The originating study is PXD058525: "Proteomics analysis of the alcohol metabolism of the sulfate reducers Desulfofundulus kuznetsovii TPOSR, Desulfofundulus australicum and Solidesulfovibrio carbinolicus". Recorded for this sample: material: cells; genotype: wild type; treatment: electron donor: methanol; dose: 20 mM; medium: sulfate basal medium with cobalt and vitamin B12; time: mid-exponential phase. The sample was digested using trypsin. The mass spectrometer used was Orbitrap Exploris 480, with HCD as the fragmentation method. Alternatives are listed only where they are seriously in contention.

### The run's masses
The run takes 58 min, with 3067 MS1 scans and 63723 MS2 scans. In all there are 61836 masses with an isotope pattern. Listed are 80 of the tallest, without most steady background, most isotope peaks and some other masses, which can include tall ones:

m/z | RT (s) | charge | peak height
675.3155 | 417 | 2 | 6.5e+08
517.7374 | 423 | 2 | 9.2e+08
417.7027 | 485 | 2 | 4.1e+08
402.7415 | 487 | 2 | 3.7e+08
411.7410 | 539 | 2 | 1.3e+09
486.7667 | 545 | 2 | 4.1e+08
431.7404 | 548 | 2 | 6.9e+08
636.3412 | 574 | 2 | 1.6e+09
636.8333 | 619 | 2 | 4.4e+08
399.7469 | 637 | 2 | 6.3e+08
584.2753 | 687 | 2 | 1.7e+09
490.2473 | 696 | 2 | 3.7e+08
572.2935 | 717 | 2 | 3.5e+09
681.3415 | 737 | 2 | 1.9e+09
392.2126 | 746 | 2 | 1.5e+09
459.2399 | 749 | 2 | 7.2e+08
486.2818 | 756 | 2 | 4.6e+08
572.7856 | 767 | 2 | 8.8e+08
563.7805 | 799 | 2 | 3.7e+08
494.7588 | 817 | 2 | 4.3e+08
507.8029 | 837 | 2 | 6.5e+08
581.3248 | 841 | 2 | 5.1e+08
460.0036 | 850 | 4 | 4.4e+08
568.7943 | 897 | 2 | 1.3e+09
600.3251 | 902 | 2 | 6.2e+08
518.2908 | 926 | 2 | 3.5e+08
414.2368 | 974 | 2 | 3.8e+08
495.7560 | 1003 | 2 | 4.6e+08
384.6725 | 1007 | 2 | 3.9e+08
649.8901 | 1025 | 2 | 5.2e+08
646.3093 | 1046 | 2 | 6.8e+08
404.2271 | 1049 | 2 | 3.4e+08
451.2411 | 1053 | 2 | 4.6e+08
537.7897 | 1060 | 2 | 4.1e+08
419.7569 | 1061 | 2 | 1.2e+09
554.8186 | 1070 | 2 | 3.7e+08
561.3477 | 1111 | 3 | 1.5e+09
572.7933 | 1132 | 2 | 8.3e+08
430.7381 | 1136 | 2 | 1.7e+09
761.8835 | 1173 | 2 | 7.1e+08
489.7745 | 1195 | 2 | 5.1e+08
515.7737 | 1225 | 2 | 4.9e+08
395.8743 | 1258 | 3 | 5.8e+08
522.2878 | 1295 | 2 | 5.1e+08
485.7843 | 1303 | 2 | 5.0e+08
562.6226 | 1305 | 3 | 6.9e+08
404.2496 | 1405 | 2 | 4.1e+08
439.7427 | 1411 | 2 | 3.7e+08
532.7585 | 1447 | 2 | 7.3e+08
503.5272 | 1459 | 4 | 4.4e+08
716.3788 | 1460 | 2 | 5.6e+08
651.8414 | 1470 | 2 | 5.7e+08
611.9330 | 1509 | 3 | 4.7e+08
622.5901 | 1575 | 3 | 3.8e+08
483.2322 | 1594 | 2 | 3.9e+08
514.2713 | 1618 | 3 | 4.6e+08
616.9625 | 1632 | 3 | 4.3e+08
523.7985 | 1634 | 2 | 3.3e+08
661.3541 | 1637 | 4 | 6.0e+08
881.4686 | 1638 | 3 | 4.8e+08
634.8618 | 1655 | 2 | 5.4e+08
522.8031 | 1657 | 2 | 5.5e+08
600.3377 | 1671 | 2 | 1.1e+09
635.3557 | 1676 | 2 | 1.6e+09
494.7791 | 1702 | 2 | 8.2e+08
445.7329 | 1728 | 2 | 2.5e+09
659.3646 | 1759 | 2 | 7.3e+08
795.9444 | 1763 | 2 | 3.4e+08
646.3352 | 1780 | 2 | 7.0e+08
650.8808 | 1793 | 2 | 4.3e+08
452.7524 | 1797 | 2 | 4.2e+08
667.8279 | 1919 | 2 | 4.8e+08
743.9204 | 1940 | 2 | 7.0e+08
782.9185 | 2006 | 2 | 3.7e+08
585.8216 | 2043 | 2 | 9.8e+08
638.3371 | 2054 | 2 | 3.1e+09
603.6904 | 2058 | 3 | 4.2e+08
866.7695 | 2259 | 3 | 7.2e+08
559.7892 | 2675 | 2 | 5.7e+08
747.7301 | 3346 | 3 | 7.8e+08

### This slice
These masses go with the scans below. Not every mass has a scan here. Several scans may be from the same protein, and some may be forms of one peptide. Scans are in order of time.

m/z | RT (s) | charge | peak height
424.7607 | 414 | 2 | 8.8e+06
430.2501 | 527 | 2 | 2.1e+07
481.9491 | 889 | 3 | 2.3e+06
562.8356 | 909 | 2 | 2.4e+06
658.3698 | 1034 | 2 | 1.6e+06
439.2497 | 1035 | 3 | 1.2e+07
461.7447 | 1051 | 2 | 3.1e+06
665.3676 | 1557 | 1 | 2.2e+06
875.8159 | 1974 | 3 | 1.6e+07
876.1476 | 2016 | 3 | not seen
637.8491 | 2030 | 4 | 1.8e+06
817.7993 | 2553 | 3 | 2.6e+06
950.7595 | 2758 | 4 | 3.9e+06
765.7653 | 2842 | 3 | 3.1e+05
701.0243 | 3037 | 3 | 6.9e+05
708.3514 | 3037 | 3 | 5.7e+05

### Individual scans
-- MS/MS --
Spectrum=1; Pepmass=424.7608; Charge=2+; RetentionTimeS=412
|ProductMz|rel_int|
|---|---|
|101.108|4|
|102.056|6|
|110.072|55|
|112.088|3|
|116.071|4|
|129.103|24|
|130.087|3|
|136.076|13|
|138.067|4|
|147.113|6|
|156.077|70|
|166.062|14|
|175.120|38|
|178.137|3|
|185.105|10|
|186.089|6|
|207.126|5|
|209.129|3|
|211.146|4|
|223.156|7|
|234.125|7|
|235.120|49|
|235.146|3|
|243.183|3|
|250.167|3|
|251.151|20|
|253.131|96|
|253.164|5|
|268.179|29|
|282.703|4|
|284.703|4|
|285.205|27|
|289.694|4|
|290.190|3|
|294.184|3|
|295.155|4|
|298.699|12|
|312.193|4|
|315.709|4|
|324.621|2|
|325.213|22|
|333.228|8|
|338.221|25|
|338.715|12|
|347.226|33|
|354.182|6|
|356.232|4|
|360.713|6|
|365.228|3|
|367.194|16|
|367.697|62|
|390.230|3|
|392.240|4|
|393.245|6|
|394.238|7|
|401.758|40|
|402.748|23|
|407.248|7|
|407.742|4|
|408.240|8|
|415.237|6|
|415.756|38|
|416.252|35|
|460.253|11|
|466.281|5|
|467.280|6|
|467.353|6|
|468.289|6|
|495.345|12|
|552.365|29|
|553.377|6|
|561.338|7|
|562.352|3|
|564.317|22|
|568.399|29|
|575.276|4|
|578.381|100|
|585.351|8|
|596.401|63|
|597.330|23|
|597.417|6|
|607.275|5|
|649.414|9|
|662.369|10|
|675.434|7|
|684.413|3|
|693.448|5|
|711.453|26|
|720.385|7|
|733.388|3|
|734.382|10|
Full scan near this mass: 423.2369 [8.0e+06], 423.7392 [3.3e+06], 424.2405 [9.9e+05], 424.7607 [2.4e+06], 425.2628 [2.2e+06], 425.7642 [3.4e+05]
Best candidate: KRPLTPH (95%)
Matched peaks: y1 (156.077); y2 (253.131); y3 (354.182); y5 (564.317); y6 2+ (360.713); b2 (285.205); b4 (495.345); b5 2+ (298.699); b6 (693.448); b6 2+ (347.226); y1-H2O (138.067); y2-H2O (235.120); b2-NH3 (268.179); b3-NH3 (365.228); b5-H2O (578.381); b5-H2O 2+ (289.694); b5-NH3 2+ (290.190); b6-H2O (675.434); b6-H2O 2+ (338.221); b6-NH3 2+ (338.715); a1 (101.108); precursor-H2O 2+ (415.756); precursor-NH3 2+ (416.252); int(PL) (211.146); int(PLT-H2O) (294.184); int(PLT) (312.193); imm H (110.072); imm R-NH3 (112.088)

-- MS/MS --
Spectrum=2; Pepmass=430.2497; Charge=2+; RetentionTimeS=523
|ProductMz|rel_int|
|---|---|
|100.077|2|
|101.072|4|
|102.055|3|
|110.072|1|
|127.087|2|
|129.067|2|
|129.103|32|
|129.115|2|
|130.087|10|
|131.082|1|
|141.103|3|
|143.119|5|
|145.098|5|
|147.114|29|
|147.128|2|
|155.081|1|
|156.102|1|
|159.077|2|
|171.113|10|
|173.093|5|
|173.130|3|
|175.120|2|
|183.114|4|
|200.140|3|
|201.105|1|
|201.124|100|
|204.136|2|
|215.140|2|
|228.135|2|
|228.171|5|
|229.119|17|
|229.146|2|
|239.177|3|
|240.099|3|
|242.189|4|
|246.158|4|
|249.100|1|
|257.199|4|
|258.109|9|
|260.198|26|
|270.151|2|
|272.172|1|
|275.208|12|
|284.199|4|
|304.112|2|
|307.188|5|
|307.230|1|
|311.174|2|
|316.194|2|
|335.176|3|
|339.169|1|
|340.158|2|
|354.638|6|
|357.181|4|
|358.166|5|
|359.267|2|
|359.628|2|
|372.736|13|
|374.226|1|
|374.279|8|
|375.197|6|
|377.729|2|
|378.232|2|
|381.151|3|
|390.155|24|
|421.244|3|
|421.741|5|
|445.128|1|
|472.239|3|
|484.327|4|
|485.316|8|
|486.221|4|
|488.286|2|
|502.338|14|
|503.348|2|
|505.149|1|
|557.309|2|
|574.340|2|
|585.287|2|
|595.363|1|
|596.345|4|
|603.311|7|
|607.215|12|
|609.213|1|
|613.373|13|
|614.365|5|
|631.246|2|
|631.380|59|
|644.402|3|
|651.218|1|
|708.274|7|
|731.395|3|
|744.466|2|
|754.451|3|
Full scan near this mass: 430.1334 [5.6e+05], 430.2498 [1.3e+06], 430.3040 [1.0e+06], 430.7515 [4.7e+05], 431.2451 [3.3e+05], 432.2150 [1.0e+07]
Best candidate: DLEQVKK (99%)
Matched peaks: y1 (147.114); y2 (275.208); y3 (374.279); y4 (502.338); y5 (631.380); y5 2+ (316.194); y6 (744.466); y6 2+ (372.736); b2 (229.119); b3 (358.166); b4 (486.221); b5 (585.287); y1-H2O (129.103); y1-NH3 (130.087); y2-H2O (257.199); y4-H2O (484.327); y5-H2O (613.373); y5-H2O 2+ (307.188); a2 (201.124); precursor-H2O 2+ (421.244); precursor-NH3 2+ (421.741); int(QV-CO) (200.140); int(QV) (228.135); int(VK) (228.171); int(EQ-H2O) (240.099); int(EQ) (258.109); int(EQV-H2O) (339.169); int(EQV) (357.181); imm Q (101.072); imm E (102.055)

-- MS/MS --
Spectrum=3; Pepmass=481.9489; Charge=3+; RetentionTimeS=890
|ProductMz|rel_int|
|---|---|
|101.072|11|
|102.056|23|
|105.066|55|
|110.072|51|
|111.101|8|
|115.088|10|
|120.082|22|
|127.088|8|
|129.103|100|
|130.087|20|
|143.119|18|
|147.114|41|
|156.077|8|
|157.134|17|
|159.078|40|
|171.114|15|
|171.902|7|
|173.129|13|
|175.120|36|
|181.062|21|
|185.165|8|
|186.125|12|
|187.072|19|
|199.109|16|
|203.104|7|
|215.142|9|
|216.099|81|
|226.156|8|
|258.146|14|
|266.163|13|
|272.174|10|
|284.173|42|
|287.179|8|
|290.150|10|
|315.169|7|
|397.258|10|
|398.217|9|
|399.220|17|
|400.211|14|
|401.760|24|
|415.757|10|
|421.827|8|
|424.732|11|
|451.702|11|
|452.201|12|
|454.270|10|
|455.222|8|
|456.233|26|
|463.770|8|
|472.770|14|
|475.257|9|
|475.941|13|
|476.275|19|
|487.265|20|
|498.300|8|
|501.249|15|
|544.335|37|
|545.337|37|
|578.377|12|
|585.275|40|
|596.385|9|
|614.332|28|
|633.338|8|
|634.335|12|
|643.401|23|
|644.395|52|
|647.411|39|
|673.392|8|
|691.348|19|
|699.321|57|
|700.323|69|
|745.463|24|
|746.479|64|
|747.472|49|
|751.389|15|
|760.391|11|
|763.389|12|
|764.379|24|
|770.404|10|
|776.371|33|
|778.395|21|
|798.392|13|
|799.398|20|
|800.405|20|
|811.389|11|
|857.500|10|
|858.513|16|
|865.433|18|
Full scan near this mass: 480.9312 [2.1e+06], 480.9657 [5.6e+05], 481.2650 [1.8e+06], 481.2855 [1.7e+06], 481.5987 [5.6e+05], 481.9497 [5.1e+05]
Best candidate: KRPLTPHLYYR (90%)
Matched peaks: y1 (175.120); y3 (501.249); y4 (614.332); y5 (751.389); y6 2+ (424.732); y7 2+ (475.257); b5 (596.385); b7 2+ (415.757); b5-H2O (578.377); precursor-H2O 3+ (475.941); precursor-NH3 3+ (476.275); imm H (110.072)
Likely interfering peptide: RQNGENVVFIHK, 3+, precursor 480.93. Ions: y1 (147.114); y2 (284.173); y3 (397.258); b4 (456.233); b5 (585.275); y5 (643.401); b6 (699.321); b7 (798.392)

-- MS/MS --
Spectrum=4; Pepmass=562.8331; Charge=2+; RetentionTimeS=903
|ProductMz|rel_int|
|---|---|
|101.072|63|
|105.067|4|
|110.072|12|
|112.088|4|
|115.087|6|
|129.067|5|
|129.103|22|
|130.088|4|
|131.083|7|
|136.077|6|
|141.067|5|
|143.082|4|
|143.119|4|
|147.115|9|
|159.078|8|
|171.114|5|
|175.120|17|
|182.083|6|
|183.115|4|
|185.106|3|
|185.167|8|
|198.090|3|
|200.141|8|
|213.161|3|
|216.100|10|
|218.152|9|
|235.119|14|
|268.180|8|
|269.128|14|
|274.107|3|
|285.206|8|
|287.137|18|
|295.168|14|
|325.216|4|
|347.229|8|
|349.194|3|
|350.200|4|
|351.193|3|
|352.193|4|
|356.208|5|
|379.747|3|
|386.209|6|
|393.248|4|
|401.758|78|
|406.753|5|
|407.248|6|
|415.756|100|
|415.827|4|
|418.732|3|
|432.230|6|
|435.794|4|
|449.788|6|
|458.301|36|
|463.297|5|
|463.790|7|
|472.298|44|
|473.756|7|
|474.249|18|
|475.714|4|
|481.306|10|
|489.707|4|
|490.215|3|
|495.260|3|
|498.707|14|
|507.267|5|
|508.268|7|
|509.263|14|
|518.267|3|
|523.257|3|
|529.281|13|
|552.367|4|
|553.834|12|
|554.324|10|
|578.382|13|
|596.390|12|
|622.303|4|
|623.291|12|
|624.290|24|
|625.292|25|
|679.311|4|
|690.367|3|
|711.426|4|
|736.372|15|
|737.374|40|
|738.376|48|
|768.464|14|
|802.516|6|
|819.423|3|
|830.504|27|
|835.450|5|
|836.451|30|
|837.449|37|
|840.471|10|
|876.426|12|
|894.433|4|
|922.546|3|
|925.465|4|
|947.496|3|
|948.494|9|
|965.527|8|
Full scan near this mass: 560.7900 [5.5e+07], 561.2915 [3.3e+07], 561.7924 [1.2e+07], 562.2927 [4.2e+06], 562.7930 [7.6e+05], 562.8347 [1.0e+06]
Compared with scan 1, the neutral mass is about 276.14 Da heavier. Shared peaks include that scan's b2 and b6 2+. Shifted by that mass: scan 1's y1 to 432.230 (y3 here), y2 to 529.281 (y4 here), y5 to 840.471 (y7 here).
Best candidate: KRPLTPHLY (95%)
Matched peaks: y1 (182.083); y2 (295.168); y3 (432.230); y4 (529.281); y7 (840.471); b2 (285.206); b5 (596.390); b6 2+ (347.229); b7 (830.504); b7 2+ (415.756); b8 2+ (472.298); b2-NH3 (268.180); b5-H2O (578.382); b7-H2O 2+ (406.753); b7-NH3 2+ (407.248); b8-H2O 2+ (463.297); b8-NH3 2+ (463.790); a7 (802.516); precursor-H2O 2+ (553.834); precursor-NH3 2+ (554.324); imm H (110.072); imm R-NH3 (112.088); imm Y (136.077)

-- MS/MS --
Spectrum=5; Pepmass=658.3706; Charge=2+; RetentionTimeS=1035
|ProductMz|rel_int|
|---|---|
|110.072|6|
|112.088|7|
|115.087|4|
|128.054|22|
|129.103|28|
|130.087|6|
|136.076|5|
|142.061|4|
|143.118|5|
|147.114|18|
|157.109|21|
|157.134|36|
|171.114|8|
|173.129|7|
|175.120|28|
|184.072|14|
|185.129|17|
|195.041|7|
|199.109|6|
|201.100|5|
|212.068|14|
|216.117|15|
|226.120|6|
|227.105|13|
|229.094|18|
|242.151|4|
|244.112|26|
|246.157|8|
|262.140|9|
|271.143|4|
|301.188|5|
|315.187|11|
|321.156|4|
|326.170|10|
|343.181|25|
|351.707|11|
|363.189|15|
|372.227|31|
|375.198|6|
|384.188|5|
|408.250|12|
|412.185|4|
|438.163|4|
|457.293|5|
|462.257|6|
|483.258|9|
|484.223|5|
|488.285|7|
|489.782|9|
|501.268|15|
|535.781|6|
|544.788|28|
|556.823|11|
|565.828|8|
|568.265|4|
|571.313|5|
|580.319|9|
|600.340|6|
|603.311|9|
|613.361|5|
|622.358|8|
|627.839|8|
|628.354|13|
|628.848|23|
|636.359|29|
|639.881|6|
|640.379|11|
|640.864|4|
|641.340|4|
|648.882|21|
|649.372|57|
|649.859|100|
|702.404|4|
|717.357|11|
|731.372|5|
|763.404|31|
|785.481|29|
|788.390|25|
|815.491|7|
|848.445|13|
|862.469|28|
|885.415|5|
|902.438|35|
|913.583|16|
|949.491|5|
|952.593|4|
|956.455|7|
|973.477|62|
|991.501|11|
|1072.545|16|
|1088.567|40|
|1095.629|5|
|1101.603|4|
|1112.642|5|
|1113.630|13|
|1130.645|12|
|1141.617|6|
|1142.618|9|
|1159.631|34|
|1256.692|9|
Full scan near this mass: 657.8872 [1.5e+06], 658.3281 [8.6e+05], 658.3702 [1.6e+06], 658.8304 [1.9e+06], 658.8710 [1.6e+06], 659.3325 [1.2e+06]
Best candidate: RPLTPHLYYR (99%)
Matched peaks: y1 (175.120); y6 (848.445); y7 (949.491); y9 (1159.631); y9 2+ (580.319); b6 (702.404); b6 2+ (351.707); b7 (815.491); b7 2+ (408.250); b8 2+ (489.782); b9 (1141.617); b9 2+ (571.313); y1-H2O (157.109); y2-NH3 (321.156); y3-NH3 (484.223); a9 (1113.630); precursor-NH3 2+ (649.859); imm H (110.072); imm R-NH3 (112.088); imm Y (136.076)
Likely interfering peptide: NNPEVYVEPQK, 2+, precursor 658.83. Ions: y1 (147.114); b2 (229.094); y3 (372.227); y4 (501.268); y5 (600.340); y6 (763.404); y7 (862.469); y9 (1088.567)

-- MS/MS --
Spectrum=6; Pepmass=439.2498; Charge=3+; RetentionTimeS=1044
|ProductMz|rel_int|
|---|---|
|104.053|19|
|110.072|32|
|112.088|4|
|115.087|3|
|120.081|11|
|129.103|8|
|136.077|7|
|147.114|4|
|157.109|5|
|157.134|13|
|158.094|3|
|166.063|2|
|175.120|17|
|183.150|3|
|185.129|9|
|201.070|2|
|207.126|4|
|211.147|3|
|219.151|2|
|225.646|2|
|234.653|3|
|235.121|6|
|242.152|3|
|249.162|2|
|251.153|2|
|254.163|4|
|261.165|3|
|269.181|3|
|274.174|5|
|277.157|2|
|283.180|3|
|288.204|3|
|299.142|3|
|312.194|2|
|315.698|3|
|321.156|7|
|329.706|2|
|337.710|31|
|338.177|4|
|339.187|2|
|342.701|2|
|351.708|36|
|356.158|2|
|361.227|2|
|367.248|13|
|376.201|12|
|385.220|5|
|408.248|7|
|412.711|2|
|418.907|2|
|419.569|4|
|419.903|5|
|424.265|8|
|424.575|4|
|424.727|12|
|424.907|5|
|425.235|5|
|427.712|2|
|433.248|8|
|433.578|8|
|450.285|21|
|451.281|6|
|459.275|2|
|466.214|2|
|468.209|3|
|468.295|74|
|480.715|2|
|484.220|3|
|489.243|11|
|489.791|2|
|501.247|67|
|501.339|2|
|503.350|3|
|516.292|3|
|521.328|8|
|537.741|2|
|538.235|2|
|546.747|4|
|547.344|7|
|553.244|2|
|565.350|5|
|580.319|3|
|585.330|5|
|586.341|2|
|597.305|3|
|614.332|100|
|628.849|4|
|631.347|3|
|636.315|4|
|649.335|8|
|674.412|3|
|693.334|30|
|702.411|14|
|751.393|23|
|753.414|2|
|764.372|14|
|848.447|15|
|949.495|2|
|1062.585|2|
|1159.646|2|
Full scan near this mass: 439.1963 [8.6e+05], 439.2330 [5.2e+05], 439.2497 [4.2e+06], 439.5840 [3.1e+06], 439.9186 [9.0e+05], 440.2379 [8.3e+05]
The same neutral mass as scan 5, at another charge and at about the same time. Recurring here: scan 5's b6 2+, b7 2+, b8 2+, y1, y6, y7, y9 and y9 2+.
Best candidate: RPLTPHLYYR (99%)
Matched peaks: y1 (175.120); y3 (501.247); y4 (614.332); y5 (751.393); y5 2+ (376.201); y6 (848.447); y6 2+ (424.727); y7 (949.495); y8 (1062.585); y9 (1159.646); y9 2+ (580.319); b2 (254.163); b3 (367.248); b4 (468.295); b4 2+ (234.653); b5 (565.350); b5 2+ (283.180); b6 (702.411); b6 2+ (351.708); b7 2+ (408.248); b8 2+ (489.791); y1-H2O (157.109); y1-NH3 (158.094); y2-NH3 (321.156); y3-NH3 (484.220); y4-NH3 (597.305); b4-H2O (450.285); b4-H2O 2+ (225.646); b5-H2O (547.344); b5-H2O 2+ (274.174); b6-H2O 2+ (342.701); a6 (674.412); precursor-H2O 3+ (433.248); precursor-NH3 3+ (433.578); int(PL-CO) (183.150); int(PH-CO) (207.126); int(PL) (211.147); int(PH) (235.121); int(LY-CO) (249.162); int(HL) (251.153); int(LY) (277.157); int(PLT) (312.194); imm H (110.072); imm R-NH3 (112.088); imm Y (136.077)

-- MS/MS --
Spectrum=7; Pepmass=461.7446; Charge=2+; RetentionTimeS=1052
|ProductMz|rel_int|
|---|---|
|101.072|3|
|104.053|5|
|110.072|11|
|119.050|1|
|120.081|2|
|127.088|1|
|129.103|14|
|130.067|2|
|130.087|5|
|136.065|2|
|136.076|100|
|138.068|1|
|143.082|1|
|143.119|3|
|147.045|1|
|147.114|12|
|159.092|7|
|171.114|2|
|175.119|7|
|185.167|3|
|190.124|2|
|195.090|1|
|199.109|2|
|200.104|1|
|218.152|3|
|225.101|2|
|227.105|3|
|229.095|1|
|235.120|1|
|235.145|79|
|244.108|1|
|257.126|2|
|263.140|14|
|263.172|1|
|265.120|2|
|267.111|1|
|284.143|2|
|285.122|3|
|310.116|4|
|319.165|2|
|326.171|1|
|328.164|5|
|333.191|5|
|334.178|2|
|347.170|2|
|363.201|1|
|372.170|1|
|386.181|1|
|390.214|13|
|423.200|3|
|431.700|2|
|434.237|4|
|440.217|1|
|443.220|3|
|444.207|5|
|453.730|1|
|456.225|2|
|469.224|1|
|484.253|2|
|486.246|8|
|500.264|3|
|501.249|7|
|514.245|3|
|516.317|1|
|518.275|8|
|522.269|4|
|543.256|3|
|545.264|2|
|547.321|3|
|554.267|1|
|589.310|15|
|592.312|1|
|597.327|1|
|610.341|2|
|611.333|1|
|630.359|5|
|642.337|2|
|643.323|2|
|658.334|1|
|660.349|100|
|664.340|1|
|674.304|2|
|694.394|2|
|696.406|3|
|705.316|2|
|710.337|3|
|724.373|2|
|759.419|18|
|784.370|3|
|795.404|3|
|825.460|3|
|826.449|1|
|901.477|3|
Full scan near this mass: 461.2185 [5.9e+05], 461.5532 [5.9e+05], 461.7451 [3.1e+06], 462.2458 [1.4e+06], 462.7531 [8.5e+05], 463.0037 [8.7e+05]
Best candidate: YVAAQGWK (99%)
Matched peaks: y1 (147.114); y2 (333.191); y3 (390.214); y4 (518.275); y5 (589.310); y6 (660.349); y7 (759.419); b2 (263.140); b3 (334.178); y1-H2O (129.103); y1-NH3 (130.087); y4-H2O (500.264); y4-NH3 (501.249); y6-NH3 (643.323); a2 (235.145); int(AA) (143.082); int(VA-CO) (143.119); int(VA) (171.114); int(AQ) (200.104); int(GW) (244.108); int(AQG) (257.126); int(AAQG) (328.164); int(QGW) (372.170); imm Q (101.072); imm Y (136.076); imm W (159.092)

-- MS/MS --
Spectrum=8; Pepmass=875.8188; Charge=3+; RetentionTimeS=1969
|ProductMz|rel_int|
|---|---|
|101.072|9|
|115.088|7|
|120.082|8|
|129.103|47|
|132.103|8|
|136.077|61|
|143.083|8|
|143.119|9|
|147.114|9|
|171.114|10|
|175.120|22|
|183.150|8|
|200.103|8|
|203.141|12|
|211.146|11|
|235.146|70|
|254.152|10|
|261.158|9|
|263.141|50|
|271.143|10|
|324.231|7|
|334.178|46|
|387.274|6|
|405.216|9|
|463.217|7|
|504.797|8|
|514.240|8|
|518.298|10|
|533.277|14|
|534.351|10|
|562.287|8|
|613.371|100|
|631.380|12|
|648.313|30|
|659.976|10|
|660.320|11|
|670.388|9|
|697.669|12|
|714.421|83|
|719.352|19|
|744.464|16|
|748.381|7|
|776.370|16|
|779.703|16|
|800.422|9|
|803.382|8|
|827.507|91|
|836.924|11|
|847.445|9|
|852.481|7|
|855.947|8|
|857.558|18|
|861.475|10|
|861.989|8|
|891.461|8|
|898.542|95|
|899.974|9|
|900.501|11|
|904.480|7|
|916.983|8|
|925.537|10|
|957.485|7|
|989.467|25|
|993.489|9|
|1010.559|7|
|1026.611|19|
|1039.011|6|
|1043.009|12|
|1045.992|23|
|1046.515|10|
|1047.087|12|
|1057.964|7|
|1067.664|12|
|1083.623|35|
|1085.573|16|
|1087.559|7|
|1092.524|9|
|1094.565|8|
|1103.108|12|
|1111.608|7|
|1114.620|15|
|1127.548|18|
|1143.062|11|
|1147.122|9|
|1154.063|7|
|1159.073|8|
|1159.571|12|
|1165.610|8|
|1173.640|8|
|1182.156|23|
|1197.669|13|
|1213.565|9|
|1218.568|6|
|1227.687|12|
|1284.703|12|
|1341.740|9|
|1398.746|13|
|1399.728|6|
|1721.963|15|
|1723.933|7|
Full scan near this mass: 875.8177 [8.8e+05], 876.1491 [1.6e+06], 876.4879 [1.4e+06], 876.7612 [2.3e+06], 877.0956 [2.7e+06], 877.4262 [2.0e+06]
Best candidate: YVAAQGWKPIINSNGQALTPELVR (99%)
Matched peaks: y1 (175.120); y3 (387.274); y5 (613.371); y6 (714.421); y7 (827.507); y8 (898.542); y9 (1026.611); y10 (1083.623); y11 (1197.669); y12 (1284.703); y13 (1398.746); y16 (1721.963); y17 2+ (925.537); y19 2+ (1047.087); y22 2+ (1182.156); b2 (263.141); b3 (334.178); b4 (405.216); b5 (533.277); b7 (776.370); b8 (904.480); b10 (1114.620); b11 (1227.687); b12 (1341.740); b15 2+ (800.422); b17 2+ (899.974); y9-H2O 2+ (504.797); y16-H2O 2+ (852.481); y22-NH3 2+ (1173.640); b16-NH3 2+ (855.947); b17-NH3 2+ (891.461); a2 (235.146); a7 (748.381); int(AA-CO) (115.088); int(AA) (143.083); int(VA-CO) (143.119); int(VA) (171.114); int(PI-CO) (183.150); int(AQ) (200.103); int(PI) (211.146); int(AAQ) (271.143); int(PII) (324.231); imm Q (101.072); imm Y (136.077)

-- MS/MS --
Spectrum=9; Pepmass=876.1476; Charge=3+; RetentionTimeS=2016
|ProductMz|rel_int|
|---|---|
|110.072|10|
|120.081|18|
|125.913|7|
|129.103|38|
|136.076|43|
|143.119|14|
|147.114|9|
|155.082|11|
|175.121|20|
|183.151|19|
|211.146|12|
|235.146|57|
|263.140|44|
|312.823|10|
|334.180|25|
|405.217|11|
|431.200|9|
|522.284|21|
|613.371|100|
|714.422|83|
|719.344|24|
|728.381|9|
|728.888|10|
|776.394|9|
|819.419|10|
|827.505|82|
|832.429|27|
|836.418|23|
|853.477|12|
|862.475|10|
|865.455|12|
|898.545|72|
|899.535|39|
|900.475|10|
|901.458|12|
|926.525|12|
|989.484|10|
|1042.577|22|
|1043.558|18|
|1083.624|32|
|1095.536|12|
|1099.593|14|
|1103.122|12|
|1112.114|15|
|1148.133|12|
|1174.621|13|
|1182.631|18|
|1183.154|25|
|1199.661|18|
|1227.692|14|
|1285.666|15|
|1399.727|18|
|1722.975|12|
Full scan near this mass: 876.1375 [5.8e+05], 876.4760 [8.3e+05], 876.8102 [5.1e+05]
Against scan 8, the neutral mass is about 0.99 Da heavier. Shared peaks include scan 8's b4, b11, y1, y5, y6, y7, y8 and y10. Shifted by that mass, divided by the ion's charge: that scan's b17 2+ to 900.475, y12 to 1285.666, y13 to 1399.727, y16 to 1722.975, y22 2+ to 1182.631.
Best candidate: YVAAQGWKPIINSN[+0.9840]GQALTPELVR (85%)
Matched peaks: y1 (175.121); y5 (613.371); y6 (714.422); y7 (827.505); y8 (898.545); y10 (1083.624); y12 (1285.666); y13 (1399.727); y16 (1722.975); y22 2+ (1182.631); b2 (263.140); b3 (334.180); b4 (405.217); b11 (1227.692); b17 2+ (900.475); y16-NH3 2+ (853.477); a2 (235.146); int(PI-CO) (183.151); int(PI) (211.146); imm Y (136.076)

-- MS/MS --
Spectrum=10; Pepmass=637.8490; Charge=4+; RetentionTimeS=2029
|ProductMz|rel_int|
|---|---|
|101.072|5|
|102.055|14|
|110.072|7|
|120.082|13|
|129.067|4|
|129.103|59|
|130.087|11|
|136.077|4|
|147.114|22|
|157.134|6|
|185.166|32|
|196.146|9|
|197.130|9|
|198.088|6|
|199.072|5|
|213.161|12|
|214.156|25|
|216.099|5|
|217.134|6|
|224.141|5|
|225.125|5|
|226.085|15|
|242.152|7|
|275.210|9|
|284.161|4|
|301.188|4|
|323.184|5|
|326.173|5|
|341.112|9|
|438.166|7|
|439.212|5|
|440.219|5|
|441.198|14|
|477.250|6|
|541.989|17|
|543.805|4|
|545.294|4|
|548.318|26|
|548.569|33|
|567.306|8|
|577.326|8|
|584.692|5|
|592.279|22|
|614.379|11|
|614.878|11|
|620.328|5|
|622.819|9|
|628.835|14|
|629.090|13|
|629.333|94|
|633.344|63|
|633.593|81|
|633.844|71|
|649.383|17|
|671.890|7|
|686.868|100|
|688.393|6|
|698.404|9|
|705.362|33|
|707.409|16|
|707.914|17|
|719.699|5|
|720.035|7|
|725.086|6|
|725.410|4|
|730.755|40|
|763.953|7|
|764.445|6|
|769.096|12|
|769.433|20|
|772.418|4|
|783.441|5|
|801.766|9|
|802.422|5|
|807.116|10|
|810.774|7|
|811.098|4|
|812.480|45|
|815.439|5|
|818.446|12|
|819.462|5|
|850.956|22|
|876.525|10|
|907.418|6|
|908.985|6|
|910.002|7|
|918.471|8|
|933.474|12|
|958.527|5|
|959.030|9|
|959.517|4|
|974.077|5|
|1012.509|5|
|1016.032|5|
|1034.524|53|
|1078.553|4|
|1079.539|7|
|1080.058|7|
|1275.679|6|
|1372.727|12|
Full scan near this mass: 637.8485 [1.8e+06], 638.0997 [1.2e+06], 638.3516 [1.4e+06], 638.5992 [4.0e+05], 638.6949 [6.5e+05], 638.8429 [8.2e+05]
Best candidate: ENDPFGHKPLADVIRDLEQVKK (99%)
Matched peaks: y1 (147.114); y2 (275.210); y10 2+ (614.379); y11 2+ (671.890); y12 2+ (707.409); y13 2+ (763.953); y14 2+ (812.480); y14 3+ (541.989); y15 2+ (876.525); y15 3+ (584.692); y17 3+ (649.383); y18 3+ (698.404); y19 3+ (730.755); y19 4+ (548.318); y20 3+ (769.096); y21 3+ (807.116); y1-H2O (129.103); y1-NH3 (130.087); b2-H2O (226.085); b3-H2O (341.112); b4-H2O (438.166); b8-H2O (907.418); b19-NH3 2+ (1079.539); a1 (102.055); a2 (216.099); precursor-H2O 4+ (633.344); precursor-NH3 4+ (633.593); int(GHK) (323.184); int(PFGH) (439.212); int(PFGHK) (567.306); imm Q (101.072); imm H (110.072); imm F (120.082); y19 4+ isotope (548.569); y10 2+ isotope (614.878); precursor-NH3 4+ isotope (633.844); y12 2+ isotope (707.914); y20 3+ isotope (769.433)
Likely interfering peptide: QITDLLDAAGMK, 2+, precursor 638.33. Ions: b2 (242.152); y5 (477.250); y6 (592.279); y7 (705.362); y8 (818.446); y9 (933.474); y10 (1034.524)

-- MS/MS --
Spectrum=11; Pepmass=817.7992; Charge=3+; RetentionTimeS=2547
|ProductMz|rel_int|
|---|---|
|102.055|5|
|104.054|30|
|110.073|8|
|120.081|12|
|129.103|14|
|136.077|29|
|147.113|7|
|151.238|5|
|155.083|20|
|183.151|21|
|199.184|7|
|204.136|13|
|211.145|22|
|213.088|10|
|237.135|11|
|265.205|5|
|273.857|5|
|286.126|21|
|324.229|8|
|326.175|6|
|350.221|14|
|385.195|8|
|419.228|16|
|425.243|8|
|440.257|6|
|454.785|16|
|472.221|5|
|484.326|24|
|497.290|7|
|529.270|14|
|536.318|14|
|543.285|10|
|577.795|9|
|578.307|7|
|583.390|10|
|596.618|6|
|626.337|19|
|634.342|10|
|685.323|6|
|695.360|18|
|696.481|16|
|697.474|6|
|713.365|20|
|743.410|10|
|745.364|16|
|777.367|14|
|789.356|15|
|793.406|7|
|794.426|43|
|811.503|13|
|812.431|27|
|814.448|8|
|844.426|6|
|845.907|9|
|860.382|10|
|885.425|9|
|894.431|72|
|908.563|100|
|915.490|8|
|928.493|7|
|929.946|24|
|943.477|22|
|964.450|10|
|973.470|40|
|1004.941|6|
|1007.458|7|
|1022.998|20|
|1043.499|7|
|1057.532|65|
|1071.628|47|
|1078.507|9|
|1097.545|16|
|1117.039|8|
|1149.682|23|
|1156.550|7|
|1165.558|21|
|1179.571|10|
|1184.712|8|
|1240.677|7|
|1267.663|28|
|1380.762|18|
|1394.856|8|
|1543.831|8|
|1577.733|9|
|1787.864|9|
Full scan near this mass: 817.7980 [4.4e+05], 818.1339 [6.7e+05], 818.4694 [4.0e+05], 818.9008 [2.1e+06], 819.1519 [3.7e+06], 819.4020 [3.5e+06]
Best candidate: RTDGISIAGGEPLIYPDIVPLVR (99%)
Matched peaks: y4 (484.326); y5 (583.390); y6 (696.481); y7 (811.503); y8 (908.563); y8 2+ (454.785); y9 (1071.628); y9 2+ (536.318); y10 (1184.712); y12 (1394.856); b5 (543.285); b7 (743.410); b8 (814.448); b10 (928.493); b11 (1057.532); b11 2+ (529.270); b12 2+ (577.795); b13 (1267.663); b13 2+ (634.342); b14 (1380.762); b15 (1543.831); b16-NH3 2+ (812.431); int(PLI) (324.229); int(PDI) (326.175); int(PDIV) (425.243); imm E (102.055); imm Y (136.077)

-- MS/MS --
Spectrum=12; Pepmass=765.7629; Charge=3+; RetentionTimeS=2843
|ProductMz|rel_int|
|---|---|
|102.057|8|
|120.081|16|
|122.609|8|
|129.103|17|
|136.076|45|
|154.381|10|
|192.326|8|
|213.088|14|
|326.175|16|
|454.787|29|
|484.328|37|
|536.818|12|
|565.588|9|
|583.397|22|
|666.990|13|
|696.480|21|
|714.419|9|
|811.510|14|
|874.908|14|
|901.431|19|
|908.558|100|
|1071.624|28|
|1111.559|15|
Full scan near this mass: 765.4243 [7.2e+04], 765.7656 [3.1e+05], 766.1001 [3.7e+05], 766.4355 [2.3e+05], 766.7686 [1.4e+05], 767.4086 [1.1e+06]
Compared with scan 11, the neutral mass is about 156.11 Da lighter. Shared peaks include scan 11's y4, y5, y6, y7, y8, y8 2+ and y9. Moved by the same mass: scan 11's b11 to 901.431 (b10 here), b13 to 1111.559 (b12 here).
Best candidate: TDGISIAGGEPLIYPDIVPLVR (90%)
Matched peaks: y4 (484.328); y5 (583.397); y6 (696.480); y7 (811.510); y8 (908.558); y8 2+ (454.787); y9 (1071.624); b10 (901.431); b12 (1111.559); int(PD) (213.088); int(PDI) (326.175); imm Y (136.076)

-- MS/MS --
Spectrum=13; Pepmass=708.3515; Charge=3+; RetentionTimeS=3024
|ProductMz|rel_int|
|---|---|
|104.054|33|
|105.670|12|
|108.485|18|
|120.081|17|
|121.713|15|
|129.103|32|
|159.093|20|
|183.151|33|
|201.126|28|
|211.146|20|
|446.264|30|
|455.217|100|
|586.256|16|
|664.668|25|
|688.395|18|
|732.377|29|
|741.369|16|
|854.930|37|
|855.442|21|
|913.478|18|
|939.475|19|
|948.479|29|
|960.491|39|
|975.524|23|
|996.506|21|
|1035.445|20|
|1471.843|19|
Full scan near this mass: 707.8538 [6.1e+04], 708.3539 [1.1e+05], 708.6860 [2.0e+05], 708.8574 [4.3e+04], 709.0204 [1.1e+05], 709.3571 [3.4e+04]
Best candidate: MPWNLADNAITWLEPTTK with a sodium ion in place of a proton (+21.982 Da); the site is not settled (40%)
Matched peaks: y4 (446.264); y6 (688.395); y8 (975.524); y13 2+ (741.369); y15 2+ (854.930); y17 2+ (996.506); y17 3+ (664.668); b9 (1035.445); y1-H2O (129.103); y16-NH3 2+ (939.475); imm M (104.054); imm W (159.093)

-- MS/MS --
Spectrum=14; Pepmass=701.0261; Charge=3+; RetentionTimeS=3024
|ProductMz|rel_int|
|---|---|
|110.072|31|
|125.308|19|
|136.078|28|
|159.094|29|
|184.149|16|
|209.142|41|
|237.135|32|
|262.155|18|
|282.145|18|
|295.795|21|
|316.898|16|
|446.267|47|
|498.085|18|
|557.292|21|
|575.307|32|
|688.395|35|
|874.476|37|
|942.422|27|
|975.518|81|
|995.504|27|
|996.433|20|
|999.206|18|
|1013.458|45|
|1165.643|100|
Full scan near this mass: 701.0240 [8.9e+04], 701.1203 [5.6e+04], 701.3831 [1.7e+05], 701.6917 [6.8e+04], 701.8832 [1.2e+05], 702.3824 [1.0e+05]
Best candidate: MPWNLADNAITWLEPTTK (90%)
Matched peaks: y4 (446.267); y5 (575.307); y6 (688.395); y7 (874.476); y8 (975.518); b8 (942.422); b9 (1013.458); y5-H2O (557.292); b9-NH3 (996.433); imm W (159.094)

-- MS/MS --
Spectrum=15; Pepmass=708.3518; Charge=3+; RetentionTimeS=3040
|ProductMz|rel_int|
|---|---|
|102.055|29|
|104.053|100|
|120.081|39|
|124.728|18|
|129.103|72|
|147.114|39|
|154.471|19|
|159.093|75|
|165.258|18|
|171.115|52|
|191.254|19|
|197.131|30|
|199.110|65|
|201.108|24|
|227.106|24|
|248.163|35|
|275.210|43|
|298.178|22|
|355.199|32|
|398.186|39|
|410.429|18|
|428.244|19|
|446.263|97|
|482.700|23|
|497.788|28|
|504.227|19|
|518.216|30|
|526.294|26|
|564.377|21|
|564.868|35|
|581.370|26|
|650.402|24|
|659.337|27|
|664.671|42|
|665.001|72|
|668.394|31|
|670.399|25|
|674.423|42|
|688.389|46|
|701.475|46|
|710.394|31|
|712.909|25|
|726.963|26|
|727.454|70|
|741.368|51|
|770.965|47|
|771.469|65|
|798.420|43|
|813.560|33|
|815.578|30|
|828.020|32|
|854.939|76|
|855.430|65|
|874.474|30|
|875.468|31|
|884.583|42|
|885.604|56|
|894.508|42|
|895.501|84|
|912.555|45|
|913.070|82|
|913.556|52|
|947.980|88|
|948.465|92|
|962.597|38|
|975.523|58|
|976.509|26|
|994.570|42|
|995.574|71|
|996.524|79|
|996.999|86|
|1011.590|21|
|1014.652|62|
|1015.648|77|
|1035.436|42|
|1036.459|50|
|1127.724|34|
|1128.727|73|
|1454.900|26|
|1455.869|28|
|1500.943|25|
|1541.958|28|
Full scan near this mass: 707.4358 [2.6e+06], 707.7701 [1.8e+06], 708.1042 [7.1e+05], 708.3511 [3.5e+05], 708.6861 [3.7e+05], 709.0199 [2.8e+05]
Relative to scan 14, the neutral mass is about 21.98 Da heavier. Recurring here: that scan's y4, y6, y7 and y8. Shifted by that mass: that scan's b9 to 1035.436.
Best candidate: MPWNLADNAITWLEPTTK plus a sodium ion in place of a proton (+21.982 Da), site not determined (90%)
Matched peaks: y1 (147.114); y2 (248.163); y4 (446.263); y6 (688.389); y7 (874.474); y8 (975.523); y13 2+ (741.368); y15 2+ (854.939); y16 2+ (947.980); y17 3+ (664.671); b9 (1035.436); y1-H2O (129.103); y4-H2O (428.244); a2 (201.108); int(PWN) (398.186); imm E (102.055); imm M (104.053); imm W (159.093); y17 3+ isotope (665.001)

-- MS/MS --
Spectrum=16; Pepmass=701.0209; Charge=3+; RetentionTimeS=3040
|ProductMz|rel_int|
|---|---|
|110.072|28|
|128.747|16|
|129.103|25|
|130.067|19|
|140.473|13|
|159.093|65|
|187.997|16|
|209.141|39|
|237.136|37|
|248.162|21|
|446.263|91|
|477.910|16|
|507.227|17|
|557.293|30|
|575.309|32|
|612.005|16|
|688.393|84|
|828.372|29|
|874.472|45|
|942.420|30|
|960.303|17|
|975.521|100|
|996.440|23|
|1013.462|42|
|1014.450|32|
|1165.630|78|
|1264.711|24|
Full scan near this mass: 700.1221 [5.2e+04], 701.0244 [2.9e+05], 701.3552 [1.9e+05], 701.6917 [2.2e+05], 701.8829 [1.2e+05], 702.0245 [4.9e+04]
The same precursor as scan 14 and at about the same time. The peaks in common include scan 14's b8, b9, y4, y5, y6, y7 and y8.
Best candidate: MPWNLADNAITWLEPTTK (99%)
Matched peaks: y2 (248.162); y4 (446.263); y5 (575.309); y6 (688.393); y7 (874.472); y8 (975.521); b7 (828.372); b8 (942.420); b9 (1013.462); y1-H2O (129.103); y5-H2O (557.293); b9-NH3 (996.440); imm W (159.093)

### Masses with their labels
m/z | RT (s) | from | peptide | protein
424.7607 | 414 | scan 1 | KRPLTPH | Radical SAM protein (A0A4P6HPF7)
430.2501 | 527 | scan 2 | DLEQVKK | Radical SAM protein (A0A4P6HPF7)
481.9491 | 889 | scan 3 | KRPLTPHLYYR | Radical SAM protein (A0A4P6HPF7)
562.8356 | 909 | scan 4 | KRPLTPHLY | Radical SAM protein (A0A4P6HPF7)
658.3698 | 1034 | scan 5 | RPLTPHLYYR | Radical SAM protein (A0A4P6HPF7)
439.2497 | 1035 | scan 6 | RPLTPHLYYR | Radical SAM protein (A0A4P6HPF7)
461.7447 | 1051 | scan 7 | YVAAQGWK | Radical SAM protein (A0A4P6HPF7)
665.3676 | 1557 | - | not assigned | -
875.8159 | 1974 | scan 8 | YVAAQGWKPIINSNGQALTPELVR | Radical SAM protein (A0A4P6HPF7)
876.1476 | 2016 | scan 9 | YVAAQGWKPIINSN[+0.9840]GQALTPELVR | Radical SAM protein (A0A4P6HPF7)
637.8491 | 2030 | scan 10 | ENDPFGHKPLADVIRDLEQVKK | Radical SAM protein (A0A4P6HPF7)
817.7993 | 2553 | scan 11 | RTDGISIAGGEPLIYPDIVPLVR | Radical SAM protein (A0A4P6HPF7)
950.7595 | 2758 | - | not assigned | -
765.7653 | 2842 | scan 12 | TDGISIAGGEPLIYPDIVPLVR | Radical SAM protein (A0A4P6HPF7)
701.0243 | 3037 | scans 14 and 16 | MPWNLADNAITWLEPTTK | Radical SAM protein (A0A4P6HPF7)
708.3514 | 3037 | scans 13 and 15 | MPWNLADNAITWLEPTTK with a sodium ion in place of a proton (+21.982 Da); the site is not settled | Radical SAM protein (A0A4P6HPF7)

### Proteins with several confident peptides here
- Scans 1, 2, 3, 4, 5, 6, 7, 8, 9, 10, 11, 12, 14, 15 and 16: 11 peptides of Radical SAM protein (C3Y92_18835, A0A4P6HPF7, Solidesulfovibrio carbinolicus). These scans cover residues 3-31, 42-63 and 66-112 of its 613 residues. Scan 13 may belong here too.